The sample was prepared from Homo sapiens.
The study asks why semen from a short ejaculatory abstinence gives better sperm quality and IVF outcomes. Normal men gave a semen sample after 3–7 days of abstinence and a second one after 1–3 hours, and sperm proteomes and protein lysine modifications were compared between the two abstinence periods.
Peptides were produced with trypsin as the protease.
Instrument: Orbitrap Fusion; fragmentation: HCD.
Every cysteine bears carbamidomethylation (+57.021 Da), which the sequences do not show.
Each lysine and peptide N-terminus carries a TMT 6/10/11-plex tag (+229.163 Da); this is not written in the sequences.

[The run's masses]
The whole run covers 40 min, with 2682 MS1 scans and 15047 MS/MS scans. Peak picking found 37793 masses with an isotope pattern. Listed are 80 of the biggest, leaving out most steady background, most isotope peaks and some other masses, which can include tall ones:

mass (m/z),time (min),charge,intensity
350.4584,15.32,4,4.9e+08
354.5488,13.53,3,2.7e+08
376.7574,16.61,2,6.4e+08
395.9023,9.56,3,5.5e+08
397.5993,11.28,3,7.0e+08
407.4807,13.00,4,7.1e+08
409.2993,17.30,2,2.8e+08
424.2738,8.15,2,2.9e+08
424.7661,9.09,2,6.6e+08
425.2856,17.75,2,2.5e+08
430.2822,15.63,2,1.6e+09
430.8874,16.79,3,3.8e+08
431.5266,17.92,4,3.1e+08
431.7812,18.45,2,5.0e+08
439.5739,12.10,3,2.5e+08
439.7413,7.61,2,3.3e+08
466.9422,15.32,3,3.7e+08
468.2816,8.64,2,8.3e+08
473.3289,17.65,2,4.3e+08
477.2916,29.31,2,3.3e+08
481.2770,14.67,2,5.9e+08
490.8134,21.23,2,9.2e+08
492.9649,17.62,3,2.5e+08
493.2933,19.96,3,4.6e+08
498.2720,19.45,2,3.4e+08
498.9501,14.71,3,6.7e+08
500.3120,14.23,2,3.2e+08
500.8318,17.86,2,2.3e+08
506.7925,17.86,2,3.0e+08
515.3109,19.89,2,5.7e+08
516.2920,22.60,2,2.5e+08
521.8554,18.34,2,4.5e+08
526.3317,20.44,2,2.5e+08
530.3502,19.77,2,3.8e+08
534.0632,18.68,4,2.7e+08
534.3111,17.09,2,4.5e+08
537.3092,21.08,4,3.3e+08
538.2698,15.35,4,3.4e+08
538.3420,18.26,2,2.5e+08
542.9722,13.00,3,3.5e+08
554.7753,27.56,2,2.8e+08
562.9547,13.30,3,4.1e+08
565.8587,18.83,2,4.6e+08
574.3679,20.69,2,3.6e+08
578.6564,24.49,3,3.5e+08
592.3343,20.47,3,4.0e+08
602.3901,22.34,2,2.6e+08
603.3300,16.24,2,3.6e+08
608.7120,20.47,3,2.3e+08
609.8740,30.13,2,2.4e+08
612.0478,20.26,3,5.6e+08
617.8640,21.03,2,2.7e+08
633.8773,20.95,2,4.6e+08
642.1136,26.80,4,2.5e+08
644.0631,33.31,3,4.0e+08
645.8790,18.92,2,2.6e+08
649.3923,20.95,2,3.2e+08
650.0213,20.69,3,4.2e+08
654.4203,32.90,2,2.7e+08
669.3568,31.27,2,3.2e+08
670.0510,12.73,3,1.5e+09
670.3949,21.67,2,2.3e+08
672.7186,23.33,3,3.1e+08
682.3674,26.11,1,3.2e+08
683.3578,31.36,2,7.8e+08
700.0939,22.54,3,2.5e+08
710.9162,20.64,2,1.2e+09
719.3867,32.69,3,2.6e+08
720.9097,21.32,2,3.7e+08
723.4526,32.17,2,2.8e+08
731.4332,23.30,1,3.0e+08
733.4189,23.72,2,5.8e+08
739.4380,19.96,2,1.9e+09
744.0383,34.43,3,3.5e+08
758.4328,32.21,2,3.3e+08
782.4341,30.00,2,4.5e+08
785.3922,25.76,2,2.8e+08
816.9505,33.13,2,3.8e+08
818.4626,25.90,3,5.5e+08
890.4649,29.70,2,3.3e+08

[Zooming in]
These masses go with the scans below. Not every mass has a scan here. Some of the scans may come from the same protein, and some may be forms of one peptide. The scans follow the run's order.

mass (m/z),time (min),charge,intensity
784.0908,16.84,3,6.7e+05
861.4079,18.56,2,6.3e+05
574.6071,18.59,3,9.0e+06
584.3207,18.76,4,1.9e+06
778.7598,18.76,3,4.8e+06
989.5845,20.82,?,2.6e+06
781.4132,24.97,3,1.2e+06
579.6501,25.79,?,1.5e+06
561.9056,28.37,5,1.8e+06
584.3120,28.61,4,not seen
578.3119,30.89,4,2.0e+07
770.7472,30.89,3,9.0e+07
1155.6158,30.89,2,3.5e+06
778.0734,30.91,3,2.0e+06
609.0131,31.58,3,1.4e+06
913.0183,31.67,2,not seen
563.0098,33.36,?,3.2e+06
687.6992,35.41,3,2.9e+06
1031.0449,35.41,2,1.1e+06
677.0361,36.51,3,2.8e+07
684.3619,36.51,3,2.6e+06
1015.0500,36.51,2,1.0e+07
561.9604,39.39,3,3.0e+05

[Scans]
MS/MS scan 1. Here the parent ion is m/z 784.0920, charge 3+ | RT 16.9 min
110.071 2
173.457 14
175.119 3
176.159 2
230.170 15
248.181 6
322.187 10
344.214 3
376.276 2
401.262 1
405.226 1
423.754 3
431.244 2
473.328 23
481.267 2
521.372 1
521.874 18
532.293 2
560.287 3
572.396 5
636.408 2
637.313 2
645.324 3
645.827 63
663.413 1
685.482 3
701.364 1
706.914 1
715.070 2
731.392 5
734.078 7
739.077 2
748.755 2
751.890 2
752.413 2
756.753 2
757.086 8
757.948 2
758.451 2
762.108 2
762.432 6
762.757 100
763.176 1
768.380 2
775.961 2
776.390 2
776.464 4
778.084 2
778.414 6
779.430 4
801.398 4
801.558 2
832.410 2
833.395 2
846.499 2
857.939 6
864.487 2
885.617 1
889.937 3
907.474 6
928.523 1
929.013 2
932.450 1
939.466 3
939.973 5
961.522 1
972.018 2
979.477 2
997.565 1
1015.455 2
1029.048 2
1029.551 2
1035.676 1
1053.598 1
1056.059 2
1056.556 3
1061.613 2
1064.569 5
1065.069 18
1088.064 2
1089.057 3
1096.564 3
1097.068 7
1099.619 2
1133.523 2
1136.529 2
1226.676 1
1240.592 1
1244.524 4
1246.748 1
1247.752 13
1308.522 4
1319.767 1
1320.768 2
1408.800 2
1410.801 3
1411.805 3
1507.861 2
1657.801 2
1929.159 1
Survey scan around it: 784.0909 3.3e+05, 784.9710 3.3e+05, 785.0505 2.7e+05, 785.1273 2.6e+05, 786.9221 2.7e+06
Proposed sequence: NSEM[Oxidation]ENENDKIVPK (99%)
Source protein: DCC-interacting protein 13-beta (APPL2, Q8NEU8)
Assignments: 230.170 tag ion | 344.214 b1 | 376.276 y1 | 431.244 b2 | 473.328 y2 | 521.874 y5²⁺ | 532.293 a3 | 560.287 b3 | 572.396 y3 | 636.408 y7²⁺ | 685.482 y4 | 757.948 y9²⁺ | 758.451 y9²⁺ iso1 | 762.757 parent-CH4SO³⁺ | 778.084 parent-H2O³⁺ | 778.414 parent-NH3³⁺ | 833.395 b10²⁺ | 889.937 b11²⁺ | 939.466 b12²⁺ | 939.973 b12²⁺ iso1 | 979.477 b13-NH3²⁺ | 1015.455 b7-CH4SO | 1244.524 b9-CH4SO | 1308.522 b9

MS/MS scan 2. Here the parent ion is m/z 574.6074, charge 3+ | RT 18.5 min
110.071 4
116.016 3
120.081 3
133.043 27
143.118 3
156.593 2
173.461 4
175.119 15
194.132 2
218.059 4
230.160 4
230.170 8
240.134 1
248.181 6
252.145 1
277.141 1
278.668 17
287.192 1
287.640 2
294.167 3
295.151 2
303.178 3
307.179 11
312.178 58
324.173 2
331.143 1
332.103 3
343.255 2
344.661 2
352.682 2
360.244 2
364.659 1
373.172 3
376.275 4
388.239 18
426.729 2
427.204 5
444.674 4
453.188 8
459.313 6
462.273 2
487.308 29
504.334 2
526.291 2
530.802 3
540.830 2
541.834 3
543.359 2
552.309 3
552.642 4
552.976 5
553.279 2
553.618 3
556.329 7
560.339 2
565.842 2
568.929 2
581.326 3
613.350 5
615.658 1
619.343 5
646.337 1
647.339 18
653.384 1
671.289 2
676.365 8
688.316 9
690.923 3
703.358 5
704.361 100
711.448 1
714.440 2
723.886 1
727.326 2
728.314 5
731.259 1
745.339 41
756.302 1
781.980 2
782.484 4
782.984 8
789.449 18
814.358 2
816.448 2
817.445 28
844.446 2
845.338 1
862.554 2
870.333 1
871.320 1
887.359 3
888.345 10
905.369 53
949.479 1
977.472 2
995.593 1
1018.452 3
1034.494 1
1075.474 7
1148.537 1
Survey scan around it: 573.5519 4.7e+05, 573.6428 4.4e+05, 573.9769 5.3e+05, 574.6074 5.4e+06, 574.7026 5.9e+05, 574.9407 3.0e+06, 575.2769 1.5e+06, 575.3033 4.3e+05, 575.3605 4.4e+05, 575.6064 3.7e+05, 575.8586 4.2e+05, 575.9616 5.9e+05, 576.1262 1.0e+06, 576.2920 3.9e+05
Proposed sequence: GTVCGLCGNFDHR (99%)
Source protein: Mucin-2 (MUC2, Q02817)
Assignments: 110.071 H immonium | 120.081 F immonium | 133.043 C(cam) immonium | 156.593 y2²⁺ | 175.119 y1 | 218.059 int(CG) | 230.170 tag ion | 287.192 b1 | 287.640 y4²⁺ | 294.167 y2-H2O | 295.151 y2-NH3 | 312.178 y2 | 331.143 int(CGL) | 332.103 int(CGN) | 344.661 y5²⁺ | 360.244 a2 | 364.659 y6-NH3²⁺ | 373.172 y6²⁺ | 388.239 b2 | 427.204 y3 | 444.674 y7-NH3²⁺ | 453.188 y7²⁺ | 459.313 a3 | 487.308 b3 | 568.929 parent-NH3³⁺ | 619.343 a4 | 647.339 b4 | 671.289 y5-NH3 | 676.365 a5 | 688.316 y5 | 704.361 b5 | 727.326 y6-H2O | 728.314 y6-NH3 | 745.339 y6 | 789.449 a6 | 817.445 b6 | 887.359 y7-H2O | 888.345 y7-NH3 | 905.369 y7 | 949.479 a7 | 977.472 b7 | 1018.452 y8 | 1034.494 b8 | 1075.474 y9 | 1148.537 b9

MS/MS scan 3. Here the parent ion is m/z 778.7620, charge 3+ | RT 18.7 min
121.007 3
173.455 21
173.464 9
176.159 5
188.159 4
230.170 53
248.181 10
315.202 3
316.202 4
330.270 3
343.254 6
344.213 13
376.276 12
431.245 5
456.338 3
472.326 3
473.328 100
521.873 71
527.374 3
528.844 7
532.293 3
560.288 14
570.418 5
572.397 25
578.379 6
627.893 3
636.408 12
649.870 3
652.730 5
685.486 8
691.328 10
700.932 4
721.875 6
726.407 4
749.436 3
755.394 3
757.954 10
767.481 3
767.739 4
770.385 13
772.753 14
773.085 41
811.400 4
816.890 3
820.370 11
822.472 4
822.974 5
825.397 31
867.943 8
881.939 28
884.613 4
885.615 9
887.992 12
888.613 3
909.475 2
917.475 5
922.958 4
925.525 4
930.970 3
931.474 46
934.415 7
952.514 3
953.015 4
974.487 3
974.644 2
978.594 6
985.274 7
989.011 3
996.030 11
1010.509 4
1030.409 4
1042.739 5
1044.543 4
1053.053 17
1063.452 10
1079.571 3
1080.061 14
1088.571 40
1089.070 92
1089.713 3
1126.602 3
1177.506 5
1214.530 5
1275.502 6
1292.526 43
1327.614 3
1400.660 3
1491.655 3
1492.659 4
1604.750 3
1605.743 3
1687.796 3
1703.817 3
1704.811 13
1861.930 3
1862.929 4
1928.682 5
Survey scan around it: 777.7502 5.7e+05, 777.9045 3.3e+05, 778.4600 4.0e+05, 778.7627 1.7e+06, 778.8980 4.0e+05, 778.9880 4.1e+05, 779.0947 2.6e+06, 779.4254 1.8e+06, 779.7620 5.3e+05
Compared with scan 1, this peptide measures about 15.99 Da lighter. The peaks in common include that scan's b3, y1, y2, y3, y4, y5²⁺, y7²⁺ and y9²⁺. Shifted by that mass, divided by the ion's charge: that scan's b9 to 1292.526, b10²⁺ to 825.397, b11²⁺ to 881.939, b12²⁺ to 931.474.
Proposed sequence: NSEMENENDKIVPK (90%)
Source protein: DCC-interacting protein 13-beta (APPL2, Q8NEU8)
Assignments: 230.170 tag ion | 344.213 b1 | 376.276 y1 | 431.245 b2 | 473.328 y2 | 521.873 y5²⁺ | 532.293 a3 | 560.288 b3 | 570.418 int(KIV) | 572.397 y3 | 627.893 y7-NH3²⁺ | 636.408 y7²⁺ | 685.486 y4 | 691.328 b4 | 700.932 y8²⁺ | 749.436 y9-NH3²⁺ | 757.954 y9²⁺ | 772.753 parent-H2O³⁺ | 773.085 parent-NH3³⁺ | 816.890 b10-NH3²⁺ | 820.370 b5 | 822.472 y10²⁺ | 822.974 y10²⁺ iso1 | 825.397 b10²⁺ | 881.939 b11²⁺ | 887.992 y11²⁺ | 922.958 b12-NH3²⁺ | 931.474 b12²⁺ | 934.415 b6 | 952.514 y12²⁺ | 953.015 y12²⁺ iso1 | 996.030 y13²⁺ | 1042.739 y5 | 1063.452 b7 | 1177.506 b8 | 1275.502 b9-NH3 | 1292.526 b9 | 1861.930 b12 | 1862.929 b12 iso1

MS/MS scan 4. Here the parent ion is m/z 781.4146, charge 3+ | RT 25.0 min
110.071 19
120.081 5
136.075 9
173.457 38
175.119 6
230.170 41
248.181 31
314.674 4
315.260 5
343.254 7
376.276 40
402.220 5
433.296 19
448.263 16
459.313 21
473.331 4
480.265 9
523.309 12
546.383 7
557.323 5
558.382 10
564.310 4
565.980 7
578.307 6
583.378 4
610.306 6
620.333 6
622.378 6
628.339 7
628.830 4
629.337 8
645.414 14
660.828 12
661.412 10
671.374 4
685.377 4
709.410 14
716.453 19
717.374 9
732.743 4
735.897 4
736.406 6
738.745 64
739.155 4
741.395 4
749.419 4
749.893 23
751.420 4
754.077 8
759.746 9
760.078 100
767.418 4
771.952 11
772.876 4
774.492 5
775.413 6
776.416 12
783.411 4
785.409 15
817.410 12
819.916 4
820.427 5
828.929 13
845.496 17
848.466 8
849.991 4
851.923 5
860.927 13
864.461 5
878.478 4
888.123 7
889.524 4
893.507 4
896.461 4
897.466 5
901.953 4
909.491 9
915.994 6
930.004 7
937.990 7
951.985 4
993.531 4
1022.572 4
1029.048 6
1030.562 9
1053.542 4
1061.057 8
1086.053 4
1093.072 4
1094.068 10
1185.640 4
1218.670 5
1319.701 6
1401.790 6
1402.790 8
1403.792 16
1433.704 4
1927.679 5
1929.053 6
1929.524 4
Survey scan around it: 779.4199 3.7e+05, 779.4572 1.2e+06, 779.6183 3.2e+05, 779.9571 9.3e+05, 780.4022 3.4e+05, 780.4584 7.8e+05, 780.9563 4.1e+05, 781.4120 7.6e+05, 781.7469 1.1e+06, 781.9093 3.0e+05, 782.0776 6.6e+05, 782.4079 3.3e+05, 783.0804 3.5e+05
Proposed sequence: TIRPM[Oxidation]DMETIEASVM[Oxidation]K (90%) / TIRPMDM[Oxidation]ETIEASVM[Oxidation]K (5%)
Same sequence; the site is what is uncertain.
Source protein: Pyruvate dehydrogenase E1 component subunit beta, mitochondrial (PDHB, P11177)
Assignments for the first candidate: 230.170 tag ion | 376.276 y1 | 459.313 y2-CH4SO | 480.265 b6²⁺ | 523.309 y2 | 558.382 y3-CH4SO | 583.378 b3-NH3 | 610.306 b8²⁺ | 622.378 y3 | 645.414 y4-CH4SO | 660.828 b9²⁺ | 709.410 y4 | 716.453 y5-CH4SO | 717.374 b10²⁺ | 760.078 parent-CH4SO³⁺ | 772.876 b11-H2O²⁺ | 775.413 parent-H2O³⁺ | 817.410 b12²⁺ | 845.496 y6-CH4SO | 851.923 b13-H2O²⁺ | 860.927 b13²⁺ | 901.953 b14-NH3²⁺ | 909.491 y6 | 1022.572 y7 | 1319.701 y10-CH4SO

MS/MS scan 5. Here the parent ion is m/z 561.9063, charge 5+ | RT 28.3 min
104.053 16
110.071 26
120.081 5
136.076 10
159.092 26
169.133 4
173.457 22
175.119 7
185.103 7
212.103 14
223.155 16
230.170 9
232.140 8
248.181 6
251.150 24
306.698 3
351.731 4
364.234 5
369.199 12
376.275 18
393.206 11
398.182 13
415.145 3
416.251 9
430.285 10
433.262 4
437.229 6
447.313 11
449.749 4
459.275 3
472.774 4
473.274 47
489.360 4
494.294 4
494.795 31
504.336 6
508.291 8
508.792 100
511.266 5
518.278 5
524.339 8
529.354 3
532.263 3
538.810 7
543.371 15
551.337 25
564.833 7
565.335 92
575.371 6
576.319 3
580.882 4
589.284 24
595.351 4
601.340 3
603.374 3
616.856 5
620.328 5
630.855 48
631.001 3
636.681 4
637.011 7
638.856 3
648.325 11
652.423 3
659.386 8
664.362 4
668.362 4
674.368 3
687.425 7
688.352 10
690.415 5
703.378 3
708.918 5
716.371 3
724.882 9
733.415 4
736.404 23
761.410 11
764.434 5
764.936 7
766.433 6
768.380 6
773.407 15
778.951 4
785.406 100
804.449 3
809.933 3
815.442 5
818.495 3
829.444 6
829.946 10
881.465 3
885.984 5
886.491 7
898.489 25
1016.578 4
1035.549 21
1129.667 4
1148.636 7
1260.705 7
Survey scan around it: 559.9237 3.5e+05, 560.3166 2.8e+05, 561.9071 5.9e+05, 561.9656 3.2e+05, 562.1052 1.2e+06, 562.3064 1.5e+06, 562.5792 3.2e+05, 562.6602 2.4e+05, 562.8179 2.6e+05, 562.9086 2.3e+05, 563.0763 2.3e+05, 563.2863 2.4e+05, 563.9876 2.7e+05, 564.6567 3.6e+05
Proposed sequence: DKENALMPNWLHLPVGYHGR (99%)
Source protein: Fumarylacetoacetase (FAH, P16930)
Assignments: 104.053 M immonium | 110.071 H immonium | 136.076 Y immonium | 159.092 W immonium | 175.119 y1 | 185.103 y3²⁺ | 212.103 int(PN) | 223.155 int(LH-CO) | 230.170 tag ion | 232.140 y2 | 251.150 int(LH) | 351.731 b2²⁺ | 364.234 int(LHL) | 369.199 y3 | 393.206 y7²⁺ | 398.182 int(PNW) | 416.251 b3²⁺ | 437.229 int(WLH) | 449.749 y8²⁺ | 473.274 b4²⁺ | 508.792 b5²⁺ | 511.266 int(PNWL) | 518.278 y9²⁺ | 532.263 y4 | 565.335 b6²⁺ | 589.284 y5 | 630.855 b7²⁺ | 636.681 b12³⁺ | 637.011 b12³⁺ iso1 | 648.325 int(PNWLH) | 674.368 b13³⁺ | 688.352 y6 | 716.371 y12-NH3²⁺ | 724.882 y12²⁺ | 736.404 b9²⁺ | 761.410 int(PNWLHL) | 768.380 y7-NH3 | 773.407 y13²⁺ | 785.406 y7 | 829.444 b10²⁺ | 829.946 b10²⁺ iso1 | 881.465 y8-NH3 | 885.984 b11²⁺ | 886.491 b11²⁺ iso1 | 898.489 y8 | 1016.578 b5 | 1035.549 y9 | 1129.667 b6 | 1148.636 y10 | 1260.705 b7

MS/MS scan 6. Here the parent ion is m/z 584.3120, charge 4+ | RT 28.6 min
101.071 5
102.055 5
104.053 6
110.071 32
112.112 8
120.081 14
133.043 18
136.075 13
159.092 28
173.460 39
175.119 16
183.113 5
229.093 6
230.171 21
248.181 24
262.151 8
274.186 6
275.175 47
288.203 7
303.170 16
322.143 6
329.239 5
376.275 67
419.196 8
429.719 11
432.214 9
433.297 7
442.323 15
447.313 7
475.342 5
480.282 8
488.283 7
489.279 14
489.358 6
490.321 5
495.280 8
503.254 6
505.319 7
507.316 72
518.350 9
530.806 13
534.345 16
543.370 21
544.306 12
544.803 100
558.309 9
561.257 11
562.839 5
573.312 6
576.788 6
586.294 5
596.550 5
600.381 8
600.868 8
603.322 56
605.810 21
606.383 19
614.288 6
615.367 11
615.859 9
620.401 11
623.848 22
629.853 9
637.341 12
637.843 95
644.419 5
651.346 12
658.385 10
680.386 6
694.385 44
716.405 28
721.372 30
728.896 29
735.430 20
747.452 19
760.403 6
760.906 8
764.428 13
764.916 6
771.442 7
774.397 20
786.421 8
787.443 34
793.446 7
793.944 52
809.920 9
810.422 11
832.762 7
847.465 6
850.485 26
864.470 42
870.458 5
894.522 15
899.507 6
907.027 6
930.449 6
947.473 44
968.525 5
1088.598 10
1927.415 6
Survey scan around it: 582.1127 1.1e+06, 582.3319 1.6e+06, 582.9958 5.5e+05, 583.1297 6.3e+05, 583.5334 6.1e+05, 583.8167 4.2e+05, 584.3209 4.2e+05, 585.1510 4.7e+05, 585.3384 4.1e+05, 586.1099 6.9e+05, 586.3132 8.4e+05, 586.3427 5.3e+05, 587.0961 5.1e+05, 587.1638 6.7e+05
Proposed sequence: KENEEWICAINNISR (99%)
Source protein: DCC-interacting protein 13-beta (APPL2, Q8NEU8)
Assignments: 102.055 E immonium | 133.043 C(cam) immonium | 159.092 W immonium | 175.119 y1 | 230.171 tag ion | 262.151 y2 | 480.282 b4²⁺ | 489.279 y4 | 544.803 b5²⁺ | 586.294 y5-NH3 | 603.322 y5 | 637.843 b6²⁺ | 694.385 b7²⁺ | 716.405 y6 | 774.397 b8²⁺ | 787.443 y7 | 809.920 b9²⁺ | 810.422 b9²⁺ iso1 | 930.449 y8-NH3 | 947.473 y8 | 1088.598 b5
Looks chimeric with: GAEAYHFFILAQR, 3+, precursor 584.65. Ions: 558.309 b4 | 600.381 y5 | 721.372 b5 | 747.452 y6 | 894.522 y7

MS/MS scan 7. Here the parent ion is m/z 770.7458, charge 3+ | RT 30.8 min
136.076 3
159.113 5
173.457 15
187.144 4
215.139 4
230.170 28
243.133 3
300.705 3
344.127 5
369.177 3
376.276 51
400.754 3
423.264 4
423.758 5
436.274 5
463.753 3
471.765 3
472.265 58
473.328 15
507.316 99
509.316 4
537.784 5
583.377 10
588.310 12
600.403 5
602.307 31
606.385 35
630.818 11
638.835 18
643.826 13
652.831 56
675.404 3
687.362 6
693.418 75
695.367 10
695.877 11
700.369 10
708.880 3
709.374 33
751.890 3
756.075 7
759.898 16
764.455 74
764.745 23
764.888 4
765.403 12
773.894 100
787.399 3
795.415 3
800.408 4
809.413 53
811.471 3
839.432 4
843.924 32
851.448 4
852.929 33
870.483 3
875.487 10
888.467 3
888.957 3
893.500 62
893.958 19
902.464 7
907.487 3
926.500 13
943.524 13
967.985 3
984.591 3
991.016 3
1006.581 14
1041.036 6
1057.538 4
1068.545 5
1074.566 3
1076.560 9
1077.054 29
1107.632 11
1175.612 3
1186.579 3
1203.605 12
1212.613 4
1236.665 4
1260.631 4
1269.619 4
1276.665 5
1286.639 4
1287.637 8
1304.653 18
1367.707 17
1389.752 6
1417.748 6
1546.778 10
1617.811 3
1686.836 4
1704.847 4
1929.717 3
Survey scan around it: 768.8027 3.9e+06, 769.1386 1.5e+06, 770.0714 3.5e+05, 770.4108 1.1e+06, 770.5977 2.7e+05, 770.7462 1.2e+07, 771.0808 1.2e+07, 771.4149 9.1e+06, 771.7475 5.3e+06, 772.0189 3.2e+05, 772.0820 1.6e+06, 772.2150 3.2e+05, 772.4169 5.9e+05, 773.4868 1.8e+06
Proposed sequence: TIRPMDMETIEASVMK (99%)
Source protein: Pyruvate dehydrogenase E1 component subunit beta, mitochondrial (PDHB, P11177)
Assignments: 187.144 int(TI-CO) | 215.139 int(TI) | 230.170 tag ion | 243.133 int(IE) | 300.705 b3²⁺ | 344.127 int(PMD) | 376.276 y1 | 463.753 b6-NH3²⁺ | 472.265 b6²⁺ | 507.316 y2 | 537.784 b7²⁺ | 583.377 b3-NH3 | 600.403 b3 | 602.307 b8²⁺ | 606.385 y3 | 643.826 b9-H2O²⁺ | 652.831 b9²⁺ | 675.404 y4-H2O | 693.418 y4 | 700.369 b10-H2O²⁺ | 709.374 b10²⁺ | 764.455 y5 | 764.745 parent-H2O³⁺ | 764.888 b11-H2O²⁺ | 773.894 b11²⁺ | 800.408 b12-H2O²⁺ | 809.413 b12²⁺ | 811.471 b5-NH3 | 843.924 b13-H2O²⁺ | 852.929 b13²⁺ | 875.487 y6-H2O | 893.500 y6 | 893.958 b14-NH3²⁺ | 902.464 b14²⁺ | 926.500 b6-NH3 | 943.524 b6 | 967.985 b15²⁺ | 1006.581 y7 | 1057.538 b7-NH3 | 1074.566 b7 | 1107.632 y8 | 1175.612 a8 | 1186.579 b8-NH3 | 1203.605 b8 | 1236.665 y9 | 1276.665 a9 | 1286.639 b9-H2O | 1287.637 b9-NH3 | 1304.653 b9 | 1367.707 y10 | 1389.752 a10 | 1417.748 b10 | 1546.778 b11 | 1617.811 b12 | 1686.836 b13-H2O | 1704.847 b13

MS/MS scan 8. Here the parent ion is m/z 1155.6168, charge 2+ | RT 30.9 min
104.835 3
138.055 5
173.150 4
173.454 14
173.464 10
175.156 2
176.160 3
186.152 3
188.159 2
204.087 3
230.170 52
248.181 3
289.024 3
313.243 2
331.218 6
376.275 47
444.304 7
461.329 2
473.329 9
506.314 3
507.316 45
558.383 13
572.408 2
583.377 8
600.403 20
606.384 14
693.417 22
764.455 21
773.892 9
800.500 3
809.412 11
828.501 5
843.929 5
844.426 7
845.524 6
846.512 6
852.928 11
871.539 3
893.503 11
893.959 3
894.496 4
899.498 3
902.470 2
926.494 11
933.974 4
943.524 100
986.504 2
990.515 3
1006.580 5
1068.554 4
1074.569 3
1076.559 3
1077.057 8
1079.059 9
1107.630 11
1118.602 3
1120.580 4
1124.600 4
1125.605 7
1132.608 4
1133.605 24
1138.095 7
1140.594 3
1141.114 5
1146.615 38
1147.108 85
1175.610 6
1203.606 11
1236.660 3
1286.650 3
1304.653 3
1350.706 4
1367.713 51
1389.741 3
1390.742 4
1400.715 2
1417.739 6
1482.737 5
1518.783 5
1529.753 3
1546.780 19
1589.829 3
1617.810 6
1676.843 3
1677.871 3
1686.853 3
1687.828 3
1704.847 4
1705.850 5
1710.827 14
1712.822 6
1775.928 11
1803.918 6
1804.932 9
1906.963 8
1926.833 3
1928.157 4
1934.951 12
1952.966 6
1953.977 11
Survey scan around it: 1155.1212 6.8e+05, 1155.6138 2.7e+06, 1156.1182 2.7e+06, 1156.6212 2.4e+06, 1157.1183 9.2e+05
The same neutral mass as scan 7, at another charge and at about the same time. Shared peaks include scan 7's y3, y4, y5, y6, y7, y8, y9 and y10.
Proposed sequence: TIRPMDMETIEASVMK (99%)
Source protein: Pyruvate dehydrogenase E1 component subunit beta, mitochondrial (PDHB, P11177)
Assignments: 230.170 tag ion | 331.218 b1 | 376.275 y1 | 444.304 b2 | 507.316 y2 | 572.408 a3 | 583.377 b3-NH3 | 600.403 b3 | 606.384 y3 | 693.417 y4 | 764.455 y5 | 773.892 b11²⁺ | 800.500 a5 | 809.412 b12²⁺ | 828.501 b5 | 843.929 b13-H2O²⁺ | 844.426 b13-H2O²⁺ iso1 | 852.928 b13²⁺ | 893.503 y6 | 902.470 b14²⁺ | 926.494 b6-NH3 | 933.974 y14²⁺ | 943.524 b6 | 990.515 y15²⁺ | 1006.580 y7 | 1074.569 b7 | 1107.630 y8 | 1146.615 parent-H2O²⁺ | 1147.108 parent-NH3²⁺ | 1175.610 a8 | 1203.606 b8 | 1236.660 y9 | 1286.650 b9-H2O | 1304.653 b9 | 1367.713 y10 | 1389.741 a10 | 1390.742 a10 iso1 | 1400.715 b10-NH3 | 1417.739 b10 | 1482.737 y11 | 1518.783 a11 | 1529.753 b11-NH3 | 1546.780 b11 | 1589.829 a12 | 1617.810 b12 | 1686.853 b13-H2O | 1687.828 b13-NH3 | 1704.847 b13 | 1705.850 b13 iso1 | 1710.827 y13 | 1775.928 a14 | 1803.918 b14 | 1804.932 b14 iso1 | 1906.963 a15 | 1934.951 b15

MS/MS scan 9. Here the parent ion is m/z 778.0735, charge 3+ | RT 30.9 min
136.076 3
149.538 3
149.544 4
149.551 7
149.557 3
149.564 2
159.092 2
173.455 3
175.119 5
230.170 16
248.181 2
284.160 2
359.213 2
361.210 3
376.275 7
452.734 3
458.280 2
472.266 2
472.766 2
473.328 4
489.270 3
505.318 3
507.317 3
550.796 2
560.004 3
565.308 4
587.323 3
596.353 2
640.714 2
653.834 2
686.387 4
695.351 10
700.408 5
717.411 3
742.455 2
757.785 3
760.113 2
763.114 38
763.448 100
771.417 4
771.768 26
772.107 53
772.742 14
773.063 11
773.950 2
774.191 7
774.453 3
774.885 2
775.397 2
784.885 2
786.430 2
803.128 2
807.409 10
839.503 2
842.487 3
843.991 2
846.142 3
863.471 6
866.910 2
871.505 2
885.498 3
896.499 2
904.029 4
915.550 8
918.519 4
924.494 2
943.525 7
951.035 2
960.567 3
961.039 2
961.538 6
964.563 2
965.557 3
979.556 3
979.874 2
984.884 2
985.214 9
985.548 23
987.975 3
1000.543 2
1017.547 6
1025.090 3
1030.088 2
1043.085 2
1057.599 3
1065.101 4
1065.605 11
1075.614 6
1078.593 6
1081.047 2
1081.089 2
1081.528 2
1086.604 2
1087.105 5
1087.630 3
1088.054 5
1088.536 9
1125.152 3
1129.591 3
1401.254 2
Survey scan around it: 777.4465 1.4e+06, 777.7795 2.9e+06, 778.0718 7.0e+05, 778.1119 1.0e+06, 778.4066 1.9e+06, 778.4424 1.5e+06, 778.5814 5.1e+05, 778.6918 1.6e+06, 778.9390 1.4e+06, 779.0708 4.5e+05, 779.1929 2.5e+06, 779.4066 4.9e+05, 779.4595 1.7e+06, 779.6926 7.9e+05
Proposed sequence: no peptide assigned

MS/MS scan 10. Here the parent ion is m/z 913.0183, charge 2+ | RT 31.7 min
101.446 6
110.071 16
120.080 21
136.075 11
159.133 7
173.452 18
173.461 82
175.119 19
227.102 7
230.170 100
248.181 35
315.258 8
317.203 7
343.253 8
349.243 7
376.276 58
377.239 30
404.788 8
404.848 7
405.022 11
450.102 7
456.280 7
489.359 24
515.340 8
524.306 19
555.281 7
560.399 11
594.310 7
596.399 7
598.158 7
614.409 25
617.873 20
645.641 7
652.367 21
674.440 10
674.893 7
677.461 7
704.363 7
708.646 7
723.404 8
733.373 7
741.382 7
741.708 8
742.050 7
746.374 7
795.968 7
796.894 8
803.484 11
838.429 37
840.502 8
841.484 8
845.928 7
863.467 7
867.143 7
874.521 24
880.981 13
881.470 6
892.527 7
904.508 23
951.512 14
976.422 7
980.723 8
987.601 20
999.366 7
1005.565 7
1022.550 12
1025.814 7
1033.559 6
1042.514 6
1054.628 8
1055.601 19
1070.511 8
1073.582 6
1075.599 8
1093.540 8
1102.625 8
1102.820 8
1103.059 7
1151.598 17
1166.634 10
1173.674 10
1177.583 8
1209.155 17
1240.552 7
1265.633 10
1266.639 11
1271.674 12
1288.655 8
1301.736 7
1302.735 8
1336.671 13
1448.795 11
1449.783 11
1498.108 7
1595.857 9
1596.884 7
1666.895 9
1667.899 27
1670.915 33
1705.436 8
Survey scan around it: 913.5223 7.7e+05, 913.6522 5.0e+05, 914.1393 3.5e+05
Proposed sequence: FFQADIAENALK (99%)
Source protein: Arginine-hydroxylase NDUFAF5, mitochondrial (NDUFAF5, Q5TEU4)
Assignments: 120.080 F immonium | 230.170 tag ion | 349.243 a1 | 376.276 y1 | 377.239 b1 | 489.359 y2 | 524.306 b2 | 560.399 y3 | 652.367 b3 | 674.440 y4 | 723.404 b4 | 803.484 y5 | 838.429 b5 | 874.521 y6 | 904.508 parent-NH3²⁺ | 951.512 b6 | 987.601 y7 | 1022.550 b7 | 1102.625 y8 | 1151.598 b8 | 1173.674 y9 | 1265.633 b9 | 1266.639 b9 iso1 | 1301.736 y10 | 1302.735 y10 iso1 | 1336.671 b10 | 1448.795 y11

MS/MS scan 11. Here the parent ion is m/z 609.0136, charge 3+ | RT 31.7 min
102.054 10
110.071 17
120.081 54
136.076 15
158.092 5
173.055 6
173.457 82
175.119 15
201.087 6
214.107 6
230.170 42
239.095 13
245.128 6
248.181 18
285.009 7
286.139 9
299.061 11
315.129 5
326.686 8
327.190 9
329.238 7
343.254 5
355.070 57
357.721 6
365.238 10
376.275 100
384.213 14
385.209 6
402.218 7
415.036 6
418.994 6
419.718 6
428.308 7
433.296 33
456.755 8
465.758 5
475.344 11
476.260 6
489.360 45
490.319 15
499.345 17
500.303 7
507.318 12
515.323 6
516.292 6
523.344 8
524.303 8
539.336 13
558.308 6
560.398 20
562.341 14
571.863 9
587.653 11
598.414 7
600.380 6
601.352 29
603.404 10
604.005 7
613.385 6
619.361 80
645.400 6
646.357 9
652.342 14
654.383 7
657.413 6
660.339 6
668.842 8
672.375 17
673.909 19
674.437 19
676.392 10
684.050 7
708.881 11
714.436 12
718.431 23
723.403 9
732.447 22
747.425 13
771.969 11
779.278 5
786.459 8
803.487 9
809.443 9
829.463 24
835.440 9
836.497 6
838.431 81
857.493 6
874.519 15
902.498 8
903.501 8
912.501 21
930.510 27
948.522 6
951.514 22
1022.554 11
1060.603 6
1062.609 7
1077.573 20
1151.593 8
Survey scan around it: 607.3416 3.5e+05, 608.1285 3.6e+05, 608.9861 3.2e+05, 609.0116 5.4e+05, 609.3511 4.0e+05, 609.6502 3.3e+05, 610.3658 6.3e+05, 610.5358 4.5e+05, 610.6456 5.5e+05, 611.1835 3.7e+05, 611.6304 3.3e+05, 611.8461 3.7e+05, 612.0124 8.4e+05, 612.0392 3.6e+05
The same neutral mass as scan 10, at another charge and at about the same time. The peaks in common include that scan's b7, b8, y1, y2, y3, y4, y5 and y6.
Proposed sequence: FFQADIAENALK (99%)
Source protein: Arginine-hydroxylase NDUFAF5, mitochondrial (NDUFAF5, Q5TEU4)
Assignments: 102.054 E immonium | 120.081 F immonium | 230.170 tag ion | 315.129 int(QAD) | 376.275 y1 | 489.360 y2 | 524.303 b2 | 560.398 y3 | 657.413 y4-NH3 | 674.437 y4 | 723.403 b4 | 786.459 y5-NH3 | 803.487 y5 | 838.431 b5 | 857.493 y6-NH3 | 874.519 y6 | 951.514 b6 | 1022.554 b7 | 1151.593 b8

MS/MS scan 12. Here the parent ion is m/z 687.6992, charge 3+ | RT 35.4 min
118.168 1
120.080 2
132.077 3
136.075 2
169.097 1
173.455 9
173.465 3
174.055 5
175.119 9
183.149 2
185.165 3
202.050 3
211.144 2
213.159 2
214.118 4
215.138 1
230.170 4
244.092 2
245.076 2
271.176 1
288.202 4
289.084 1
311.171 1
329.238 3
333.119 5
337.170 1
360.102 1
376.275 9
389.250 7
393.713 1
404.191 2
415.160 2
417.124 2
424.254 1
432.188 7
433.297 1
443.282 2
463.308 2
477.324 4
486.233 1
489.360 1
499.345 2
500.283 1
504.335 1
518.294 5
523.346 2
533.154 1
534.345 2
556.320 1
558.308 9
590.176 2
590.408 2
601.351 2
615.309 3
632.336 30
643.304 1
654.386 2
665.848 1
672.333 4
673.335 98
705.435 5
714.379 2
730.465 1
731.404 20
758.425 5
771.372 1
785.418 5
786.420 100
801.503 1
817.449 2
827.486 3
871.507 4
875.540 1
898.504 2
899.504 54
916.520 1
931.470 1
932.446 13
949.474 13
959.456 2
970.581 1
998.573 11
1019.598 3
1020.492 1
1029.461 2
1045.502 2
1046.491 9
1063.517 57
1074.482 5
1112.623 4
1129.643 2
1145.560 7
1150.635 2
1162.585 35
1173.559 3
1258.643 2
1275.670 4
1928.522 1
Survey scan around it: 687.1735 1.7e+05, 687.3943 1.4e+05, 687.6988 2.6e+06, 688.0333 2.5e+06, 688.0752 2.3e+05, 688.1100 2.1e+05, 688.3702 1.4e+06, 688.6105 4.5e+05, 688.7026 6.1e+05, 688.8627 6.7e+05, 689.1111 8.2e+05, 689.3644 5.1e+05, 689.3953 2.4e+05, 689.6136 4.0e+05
Proposed sequence: VNDDIIVNW[Dioxidation]VNETLR (90%)
Source protein: Plastin-2 (LCP1, P13796)
Assignments: 175.119 y1 | 185.165 int(IV-CO) | 213.159 int(IV) | 214.118 int(VN) | 215.138 int(TL) | 230.170 tag ion | 244.092 int(NE) | 271.176 y2-NH3 | 288.202 y2 | 329.238 b1 | 333.119 int(NW[Dioxidation]) | 389.250 y3 | 432.188 int(VNW[Dioxidation]) | 443.282 b2 | 500.283 y4-H2O | 518.294 y4 | 558.308 b3 | 615.309 y5-NH3 | 632.336 y5 | 673.335 b4 | 714.379 y6-NH3 | 731.404 y6 | 758.425 a5 | 786.420 b5 | 871.507 a6 | 899.504 b6 | 931.470 y7-H2O | 932.446 y7-NH3 | 949.474 y7 | 970.581 a7 | 998.573 b7 | 1045.502 y8-H2O | 1046.491 y8-NH3 | 1063.517 y8 | 1112.623 b8 | 1145.560 y9-NH3 | 1162.585 y9 | 1258.643 y10-NH3 | 1275.670 y10

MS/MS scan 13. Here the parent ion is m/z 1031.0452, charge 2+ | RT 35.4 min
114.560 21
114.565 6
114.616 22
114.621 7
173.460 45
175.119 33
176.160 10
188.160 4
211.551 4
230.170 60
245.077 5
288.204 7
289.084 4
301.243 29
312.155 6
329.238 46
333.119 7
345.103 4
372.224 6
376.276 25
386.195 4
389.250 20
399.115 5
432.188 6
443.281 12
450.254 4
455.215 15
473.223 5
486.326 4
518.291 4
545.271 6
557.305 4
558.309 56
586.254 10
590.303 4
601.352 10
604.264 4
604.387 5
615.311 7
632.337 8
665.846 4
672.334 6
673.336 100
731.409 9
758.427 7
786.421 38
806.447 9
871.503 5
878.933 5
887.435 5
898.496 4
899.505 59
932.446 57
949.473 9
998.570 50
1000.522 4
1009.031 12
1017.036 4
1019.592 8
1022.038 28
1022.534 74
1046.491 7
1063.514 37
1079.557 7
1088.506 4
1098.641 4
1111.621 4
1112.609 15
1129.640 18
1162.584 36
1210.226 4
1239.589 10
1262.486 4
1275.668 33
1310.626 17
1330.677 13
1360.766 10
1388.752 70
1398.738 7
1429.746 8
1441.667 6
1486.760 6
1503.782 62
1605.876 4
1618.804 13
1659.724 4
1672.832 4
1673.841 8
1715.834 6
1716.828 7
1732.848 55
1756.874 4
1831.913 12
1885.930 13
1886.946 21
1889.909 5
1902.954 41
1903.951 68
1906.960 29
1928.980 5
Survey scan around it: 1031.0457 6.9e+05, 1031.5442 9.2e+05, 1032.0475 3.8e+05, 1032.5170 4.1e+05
Same neutral mass as scan 12, in a different charge state and at about the same time. Recurring here: that scan's y3, y4, y5, y6, y7, y8, y9 and y10.
Proposed sequence: VNDDIIVNW[Dioxidation]VNETLR (90%)
Source protein: Plastin-2 (LCP1, P13796)
Assignments: 175.119 y1 | 230.170 tag ion | 288.204 y2 | 301.243 a1 | 329.238 b1 | 333.119 int(NW[Dioxidation]) | 345.103 int(NDD) | 372.224 y3-NH3 | 389.250 y3 | 432.188 int(VNW[Dioxidation]) | 443.281 b2 | 518.291 y4 | 545.271 int(IVNW[Dioxidation]) | 558.309 b3 | 615.311 y5-NH3 | 632.337 y5 | 673.336 b4 | 731.409 y6 | 758.427 a5 | 786.421 b5 | 871.503 a6 | 899.505 b6 | 932.446 y7-NH3 | 949.473 y7 | 998.570 b7 | 1022.038 parent-H2O²⁺ | 1022.534 parent-NH3²⁺ | 1046.491 y8-NH3 | 1063.514 y8 | 1112.609 b8 | 1162.584 y9 | 1275.668 y10 | 1330.677 b9 | 1388.752 y11 | 1429.746 b10 | 1486.760 y12-NH3 | 1503.782 y12 | 1618.804 y13 | 1672.832 b12 | 1673.841 b12 iso1 | 1715.834 y14-NH3 | 1716.828 y14-NH3 iso1 | 1732.848 y14 | 1756.874 b13-NH3

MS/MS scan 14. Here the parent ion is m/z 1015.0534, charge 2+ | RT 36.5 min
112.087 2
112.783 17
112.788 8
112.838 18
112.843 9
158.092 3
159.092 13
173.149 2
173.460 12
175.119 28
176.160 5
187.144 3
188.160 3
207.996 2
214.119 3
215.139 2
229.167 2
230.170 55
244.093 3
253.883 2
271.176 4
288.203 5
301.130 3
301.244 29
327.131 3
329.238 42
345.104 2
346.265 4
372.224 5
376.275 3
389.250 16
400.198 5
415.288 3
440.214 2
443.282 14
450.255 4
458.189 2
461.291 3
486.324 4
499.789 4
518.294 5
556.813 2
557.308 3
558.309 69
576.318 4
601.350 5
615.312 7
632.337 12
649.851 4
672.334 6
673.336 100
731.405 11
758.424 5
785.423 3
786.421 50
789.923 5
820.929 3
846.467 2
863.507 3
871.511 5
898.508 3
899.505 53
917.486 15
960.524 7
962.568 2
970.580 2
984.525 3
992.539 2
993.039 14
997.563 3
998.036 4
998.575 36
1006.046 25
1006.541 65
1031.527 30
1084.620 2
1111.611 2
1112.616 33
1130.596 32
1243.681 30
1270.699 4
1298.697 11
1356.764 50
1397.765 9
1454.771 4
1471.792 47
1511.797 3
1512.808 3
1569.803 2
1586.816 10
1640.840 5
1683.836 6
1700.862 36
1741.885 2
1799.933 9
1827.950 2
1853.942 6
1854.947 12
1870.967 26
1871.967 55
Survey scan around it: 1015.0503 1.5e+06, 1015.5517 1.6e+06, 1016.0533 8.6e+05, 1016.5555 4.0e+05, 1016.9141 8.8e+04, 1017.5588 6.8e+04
Against scan 12, the neutral mass is about 31.98 Da lighter. The peaks in common include scan 12's b7, b8, y1, y2, y3, y4, y5 and y6. Moved by the same mass: scan 12's y7 to 917.486, y8 to 1031.527, y9 to 1130.596, y10 to 1243.681.
Proposed sequence: VNDDIIVNWVNETLR (99%)
Source protein: Plastin-2 (LCP1, P13796)
Assignments: 112.087 R-NH3 immonium | 158.092 y1-NH3 | 159.092 W immonium | 175.119 y1 | 187.144 int(TL-CO) | 214.119 int(VN) | 215.139 int(TL) | 230.170 tag ion | 244.093 int(NE) | 271.176 y2-NH3 | 288.203 y2 | 301.130 int(NW) | 301.244 a1 | 329.238 b1 | 345.104 int(NDD) | 372.224 y3-NH3 | 389.250 y3 | 400.198 int(VNW) | 415.288 a2 | 443.282 b2 | 458.189 int(NDDI) | 518.294 y4 | 558.309 b3 | 615.312 y5-NH3 | 632.337 y5 | 673.336 b4 | 731.405 y6 | 758.424 a5 | 786.421 b5 | 871.511 a6 | 899.505 b6 | 917.486 y7 | 970.580 a7 | 998.575 b7 | 1006.046 parent-H2O²⁺ | 1006.541 parent-NH3²⁺ | 1031.527 y8 | 1084.620 a8 | 1112.616 b8 | 1130.596 y9 | 1243.681 y10 | 1270.699 a9 | 1298.697 b9 | 1356.764 y11 | 1397.765 b10 | 1454.771 y12-NH3 | 1471.792 y12 | 1511.797 b11 | 1512.808 b11 iso1 | 1569.803 y13-NH3 | 1586.816 y13 | 1640.840 b12 | 1683.836 y14-NH3 | 1700.862 y14 | 1741.885 b13

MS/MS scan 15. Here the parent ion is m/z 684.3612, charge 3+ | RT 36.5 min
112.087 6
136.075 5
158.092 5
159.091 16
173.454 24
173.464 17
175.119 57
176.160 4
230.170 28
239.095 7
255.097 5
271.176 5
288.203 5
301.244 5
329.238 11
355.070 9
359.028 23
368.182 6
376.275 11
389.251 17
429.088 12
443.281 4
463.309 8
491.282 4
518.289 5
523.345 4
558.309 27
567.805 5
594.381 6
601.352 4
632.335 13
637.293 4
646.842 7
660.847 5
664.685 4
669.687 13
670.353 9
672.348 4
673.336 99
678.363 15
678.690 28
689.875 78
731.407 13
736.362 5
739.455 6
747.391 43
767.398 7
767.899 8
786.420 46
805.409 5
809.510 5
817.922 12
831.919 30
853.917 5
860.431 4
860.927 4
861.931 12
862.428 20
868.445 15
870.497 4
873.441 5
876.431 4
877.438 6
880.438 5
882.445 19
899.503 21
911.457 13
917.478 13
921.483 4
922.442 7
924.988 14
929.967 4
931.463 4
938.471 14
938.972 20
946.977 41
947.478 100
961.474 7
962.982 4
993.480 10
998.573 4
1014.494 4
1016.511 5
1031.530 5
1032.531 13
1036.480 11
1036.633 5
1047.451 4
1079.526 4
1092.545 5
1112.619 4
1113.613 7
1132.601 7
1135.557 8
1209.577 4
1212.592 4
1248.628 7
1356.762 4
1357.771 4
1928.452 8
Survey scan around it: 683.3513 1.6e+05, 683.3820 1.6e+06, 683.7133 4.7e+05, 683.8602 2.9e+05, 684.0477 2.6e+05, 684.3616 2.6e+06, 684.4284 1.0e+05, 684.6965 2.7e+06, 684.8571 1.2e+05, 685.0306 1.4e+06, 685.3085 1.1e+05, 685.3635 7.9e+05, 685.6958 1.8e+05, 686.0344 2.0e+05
Proposed sequence: no confident match

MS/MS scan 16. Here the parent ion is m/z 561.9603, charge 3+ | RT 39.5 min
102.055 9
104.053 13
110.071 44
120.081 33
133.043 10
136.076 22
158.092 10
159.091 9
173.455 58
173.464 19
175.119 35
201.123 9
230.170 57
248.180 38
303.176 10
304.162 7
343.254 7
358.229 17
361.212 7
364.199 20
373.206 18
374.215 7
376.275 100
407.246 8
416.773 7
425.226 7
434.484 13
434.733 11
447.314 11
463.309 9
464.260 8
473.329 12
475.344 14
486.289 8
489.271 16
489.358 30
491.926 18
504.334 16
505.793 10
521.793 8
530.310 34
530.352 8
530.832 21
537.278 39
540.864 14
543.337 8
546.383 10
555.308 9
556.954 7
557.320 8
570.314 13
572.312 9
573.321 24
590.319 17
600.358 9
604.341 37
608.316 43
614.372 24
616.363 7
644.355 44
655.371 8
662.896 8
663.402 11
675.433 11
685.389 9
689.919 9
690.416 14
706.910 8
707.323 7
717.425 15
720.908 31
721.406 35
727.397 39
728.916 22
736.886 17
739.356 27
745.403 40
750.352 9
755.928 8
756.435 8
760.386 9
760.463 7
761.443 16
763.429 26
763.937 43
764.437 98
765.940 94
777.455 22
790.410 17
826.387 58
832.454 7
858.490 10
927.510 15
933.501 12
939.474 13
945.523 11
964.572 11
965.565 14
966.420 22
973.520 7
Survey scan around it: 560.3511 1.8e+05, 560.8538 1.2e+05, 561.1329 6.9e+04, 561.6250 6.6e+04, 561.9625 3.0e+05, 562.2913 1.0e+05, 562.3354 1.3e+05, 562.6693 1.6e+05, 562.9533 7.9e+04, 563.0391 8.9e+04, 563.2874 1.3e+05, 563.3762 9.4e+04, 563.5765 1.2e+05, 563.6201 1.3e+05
Proposed sequence: AGAGSATLSMAYAGAR (99%)
Source protein: Malate dehydrogenase, mitochondrial (MDH2, P40926)
Assignments: 104.053 M immonium | 136.076 Y immonium | 158.092 y1-NH3 | 175.119 y1 | 230.170 tag ion | 303.176 y3 | 358.229 b2 | 373.206 int(SATL) | 374.215 y4 | 486.289 b4 | 537.278 y5 | 555.308 b5-H2O | 573.321 b5 | 608.316 y6 | 616.363 a6 | 644.355 b6 | 727.397 b7-H2O | 739.356 y7 | 745.403 b7 | 826.387 y8 | 858.490 b8 | 927.510 b9-H2O | 939.474 y9 | 945.523 b9

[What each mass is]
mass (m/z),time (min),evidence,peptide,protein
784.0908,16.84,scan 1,NSEM[Oxidation]ENENDKIVPK,APPL2
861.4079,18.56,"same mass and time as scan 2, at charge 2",GTVCGLCGNFDHR,MUC2
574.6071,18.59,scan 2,GTVCGLCGNFDHR,MUC2
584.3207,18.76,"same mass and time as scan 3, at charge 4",NSEMENENDKIVPK,APPL2
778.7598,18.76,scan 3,NSEMENENDKIVPK,APPL2
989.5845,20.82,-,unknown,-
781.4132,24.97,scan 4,TIRPM[Oxidation]DMETIEASVM[Oxidation]K (site uncertain),PDHB
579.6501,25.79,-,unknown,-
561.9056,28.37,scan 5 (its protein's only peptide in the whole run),DKENALMPNWLHLPVGYHGR,FAH (rests on one peptide)
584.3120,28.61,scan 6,KENEEWICAINNISR,APPL2
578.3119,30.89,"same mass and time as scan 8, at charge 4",TIRPMDMETIEASVMK,PDHB
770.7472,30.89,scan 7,TIRPMDMETIEASVMK,PDHB
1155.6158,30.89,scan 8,TIRPMDMETIEASVMK,PDHB
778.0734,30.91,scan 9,unknown,-
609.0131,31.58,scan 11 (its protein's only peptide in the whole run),FFQADIAENALK,NDUFAF5 (rests on one peptide)
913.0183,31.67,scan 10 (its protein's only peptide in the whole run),FFQADIAENALK,NDUFAF5 (rests on one peptide)
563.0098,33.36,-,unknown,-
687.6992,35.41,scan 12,VNDDIIVNW[Dioxidation]VNETLR,LCP1
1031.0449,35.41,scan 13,VNDDIIVNW[Dioxidation]VNETLR,LCP1
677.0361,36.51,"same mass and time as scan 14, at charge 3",VNDDIIVNWVNETLR,LCP1
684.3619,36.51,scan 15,unknown,-
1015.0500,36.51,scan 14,VNDDIIVNWVNETLR,LCP1
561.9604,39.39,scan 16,AGAGSATLSMAYAGAR,MDH2

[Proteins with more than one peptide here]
- Scans 1, 3 and 6: 2 peptides of DCC-interacting protein 13-beta (APPL2, Q8NEU8). These scans cover residues 361-375 and 419-432 of its 664 residues.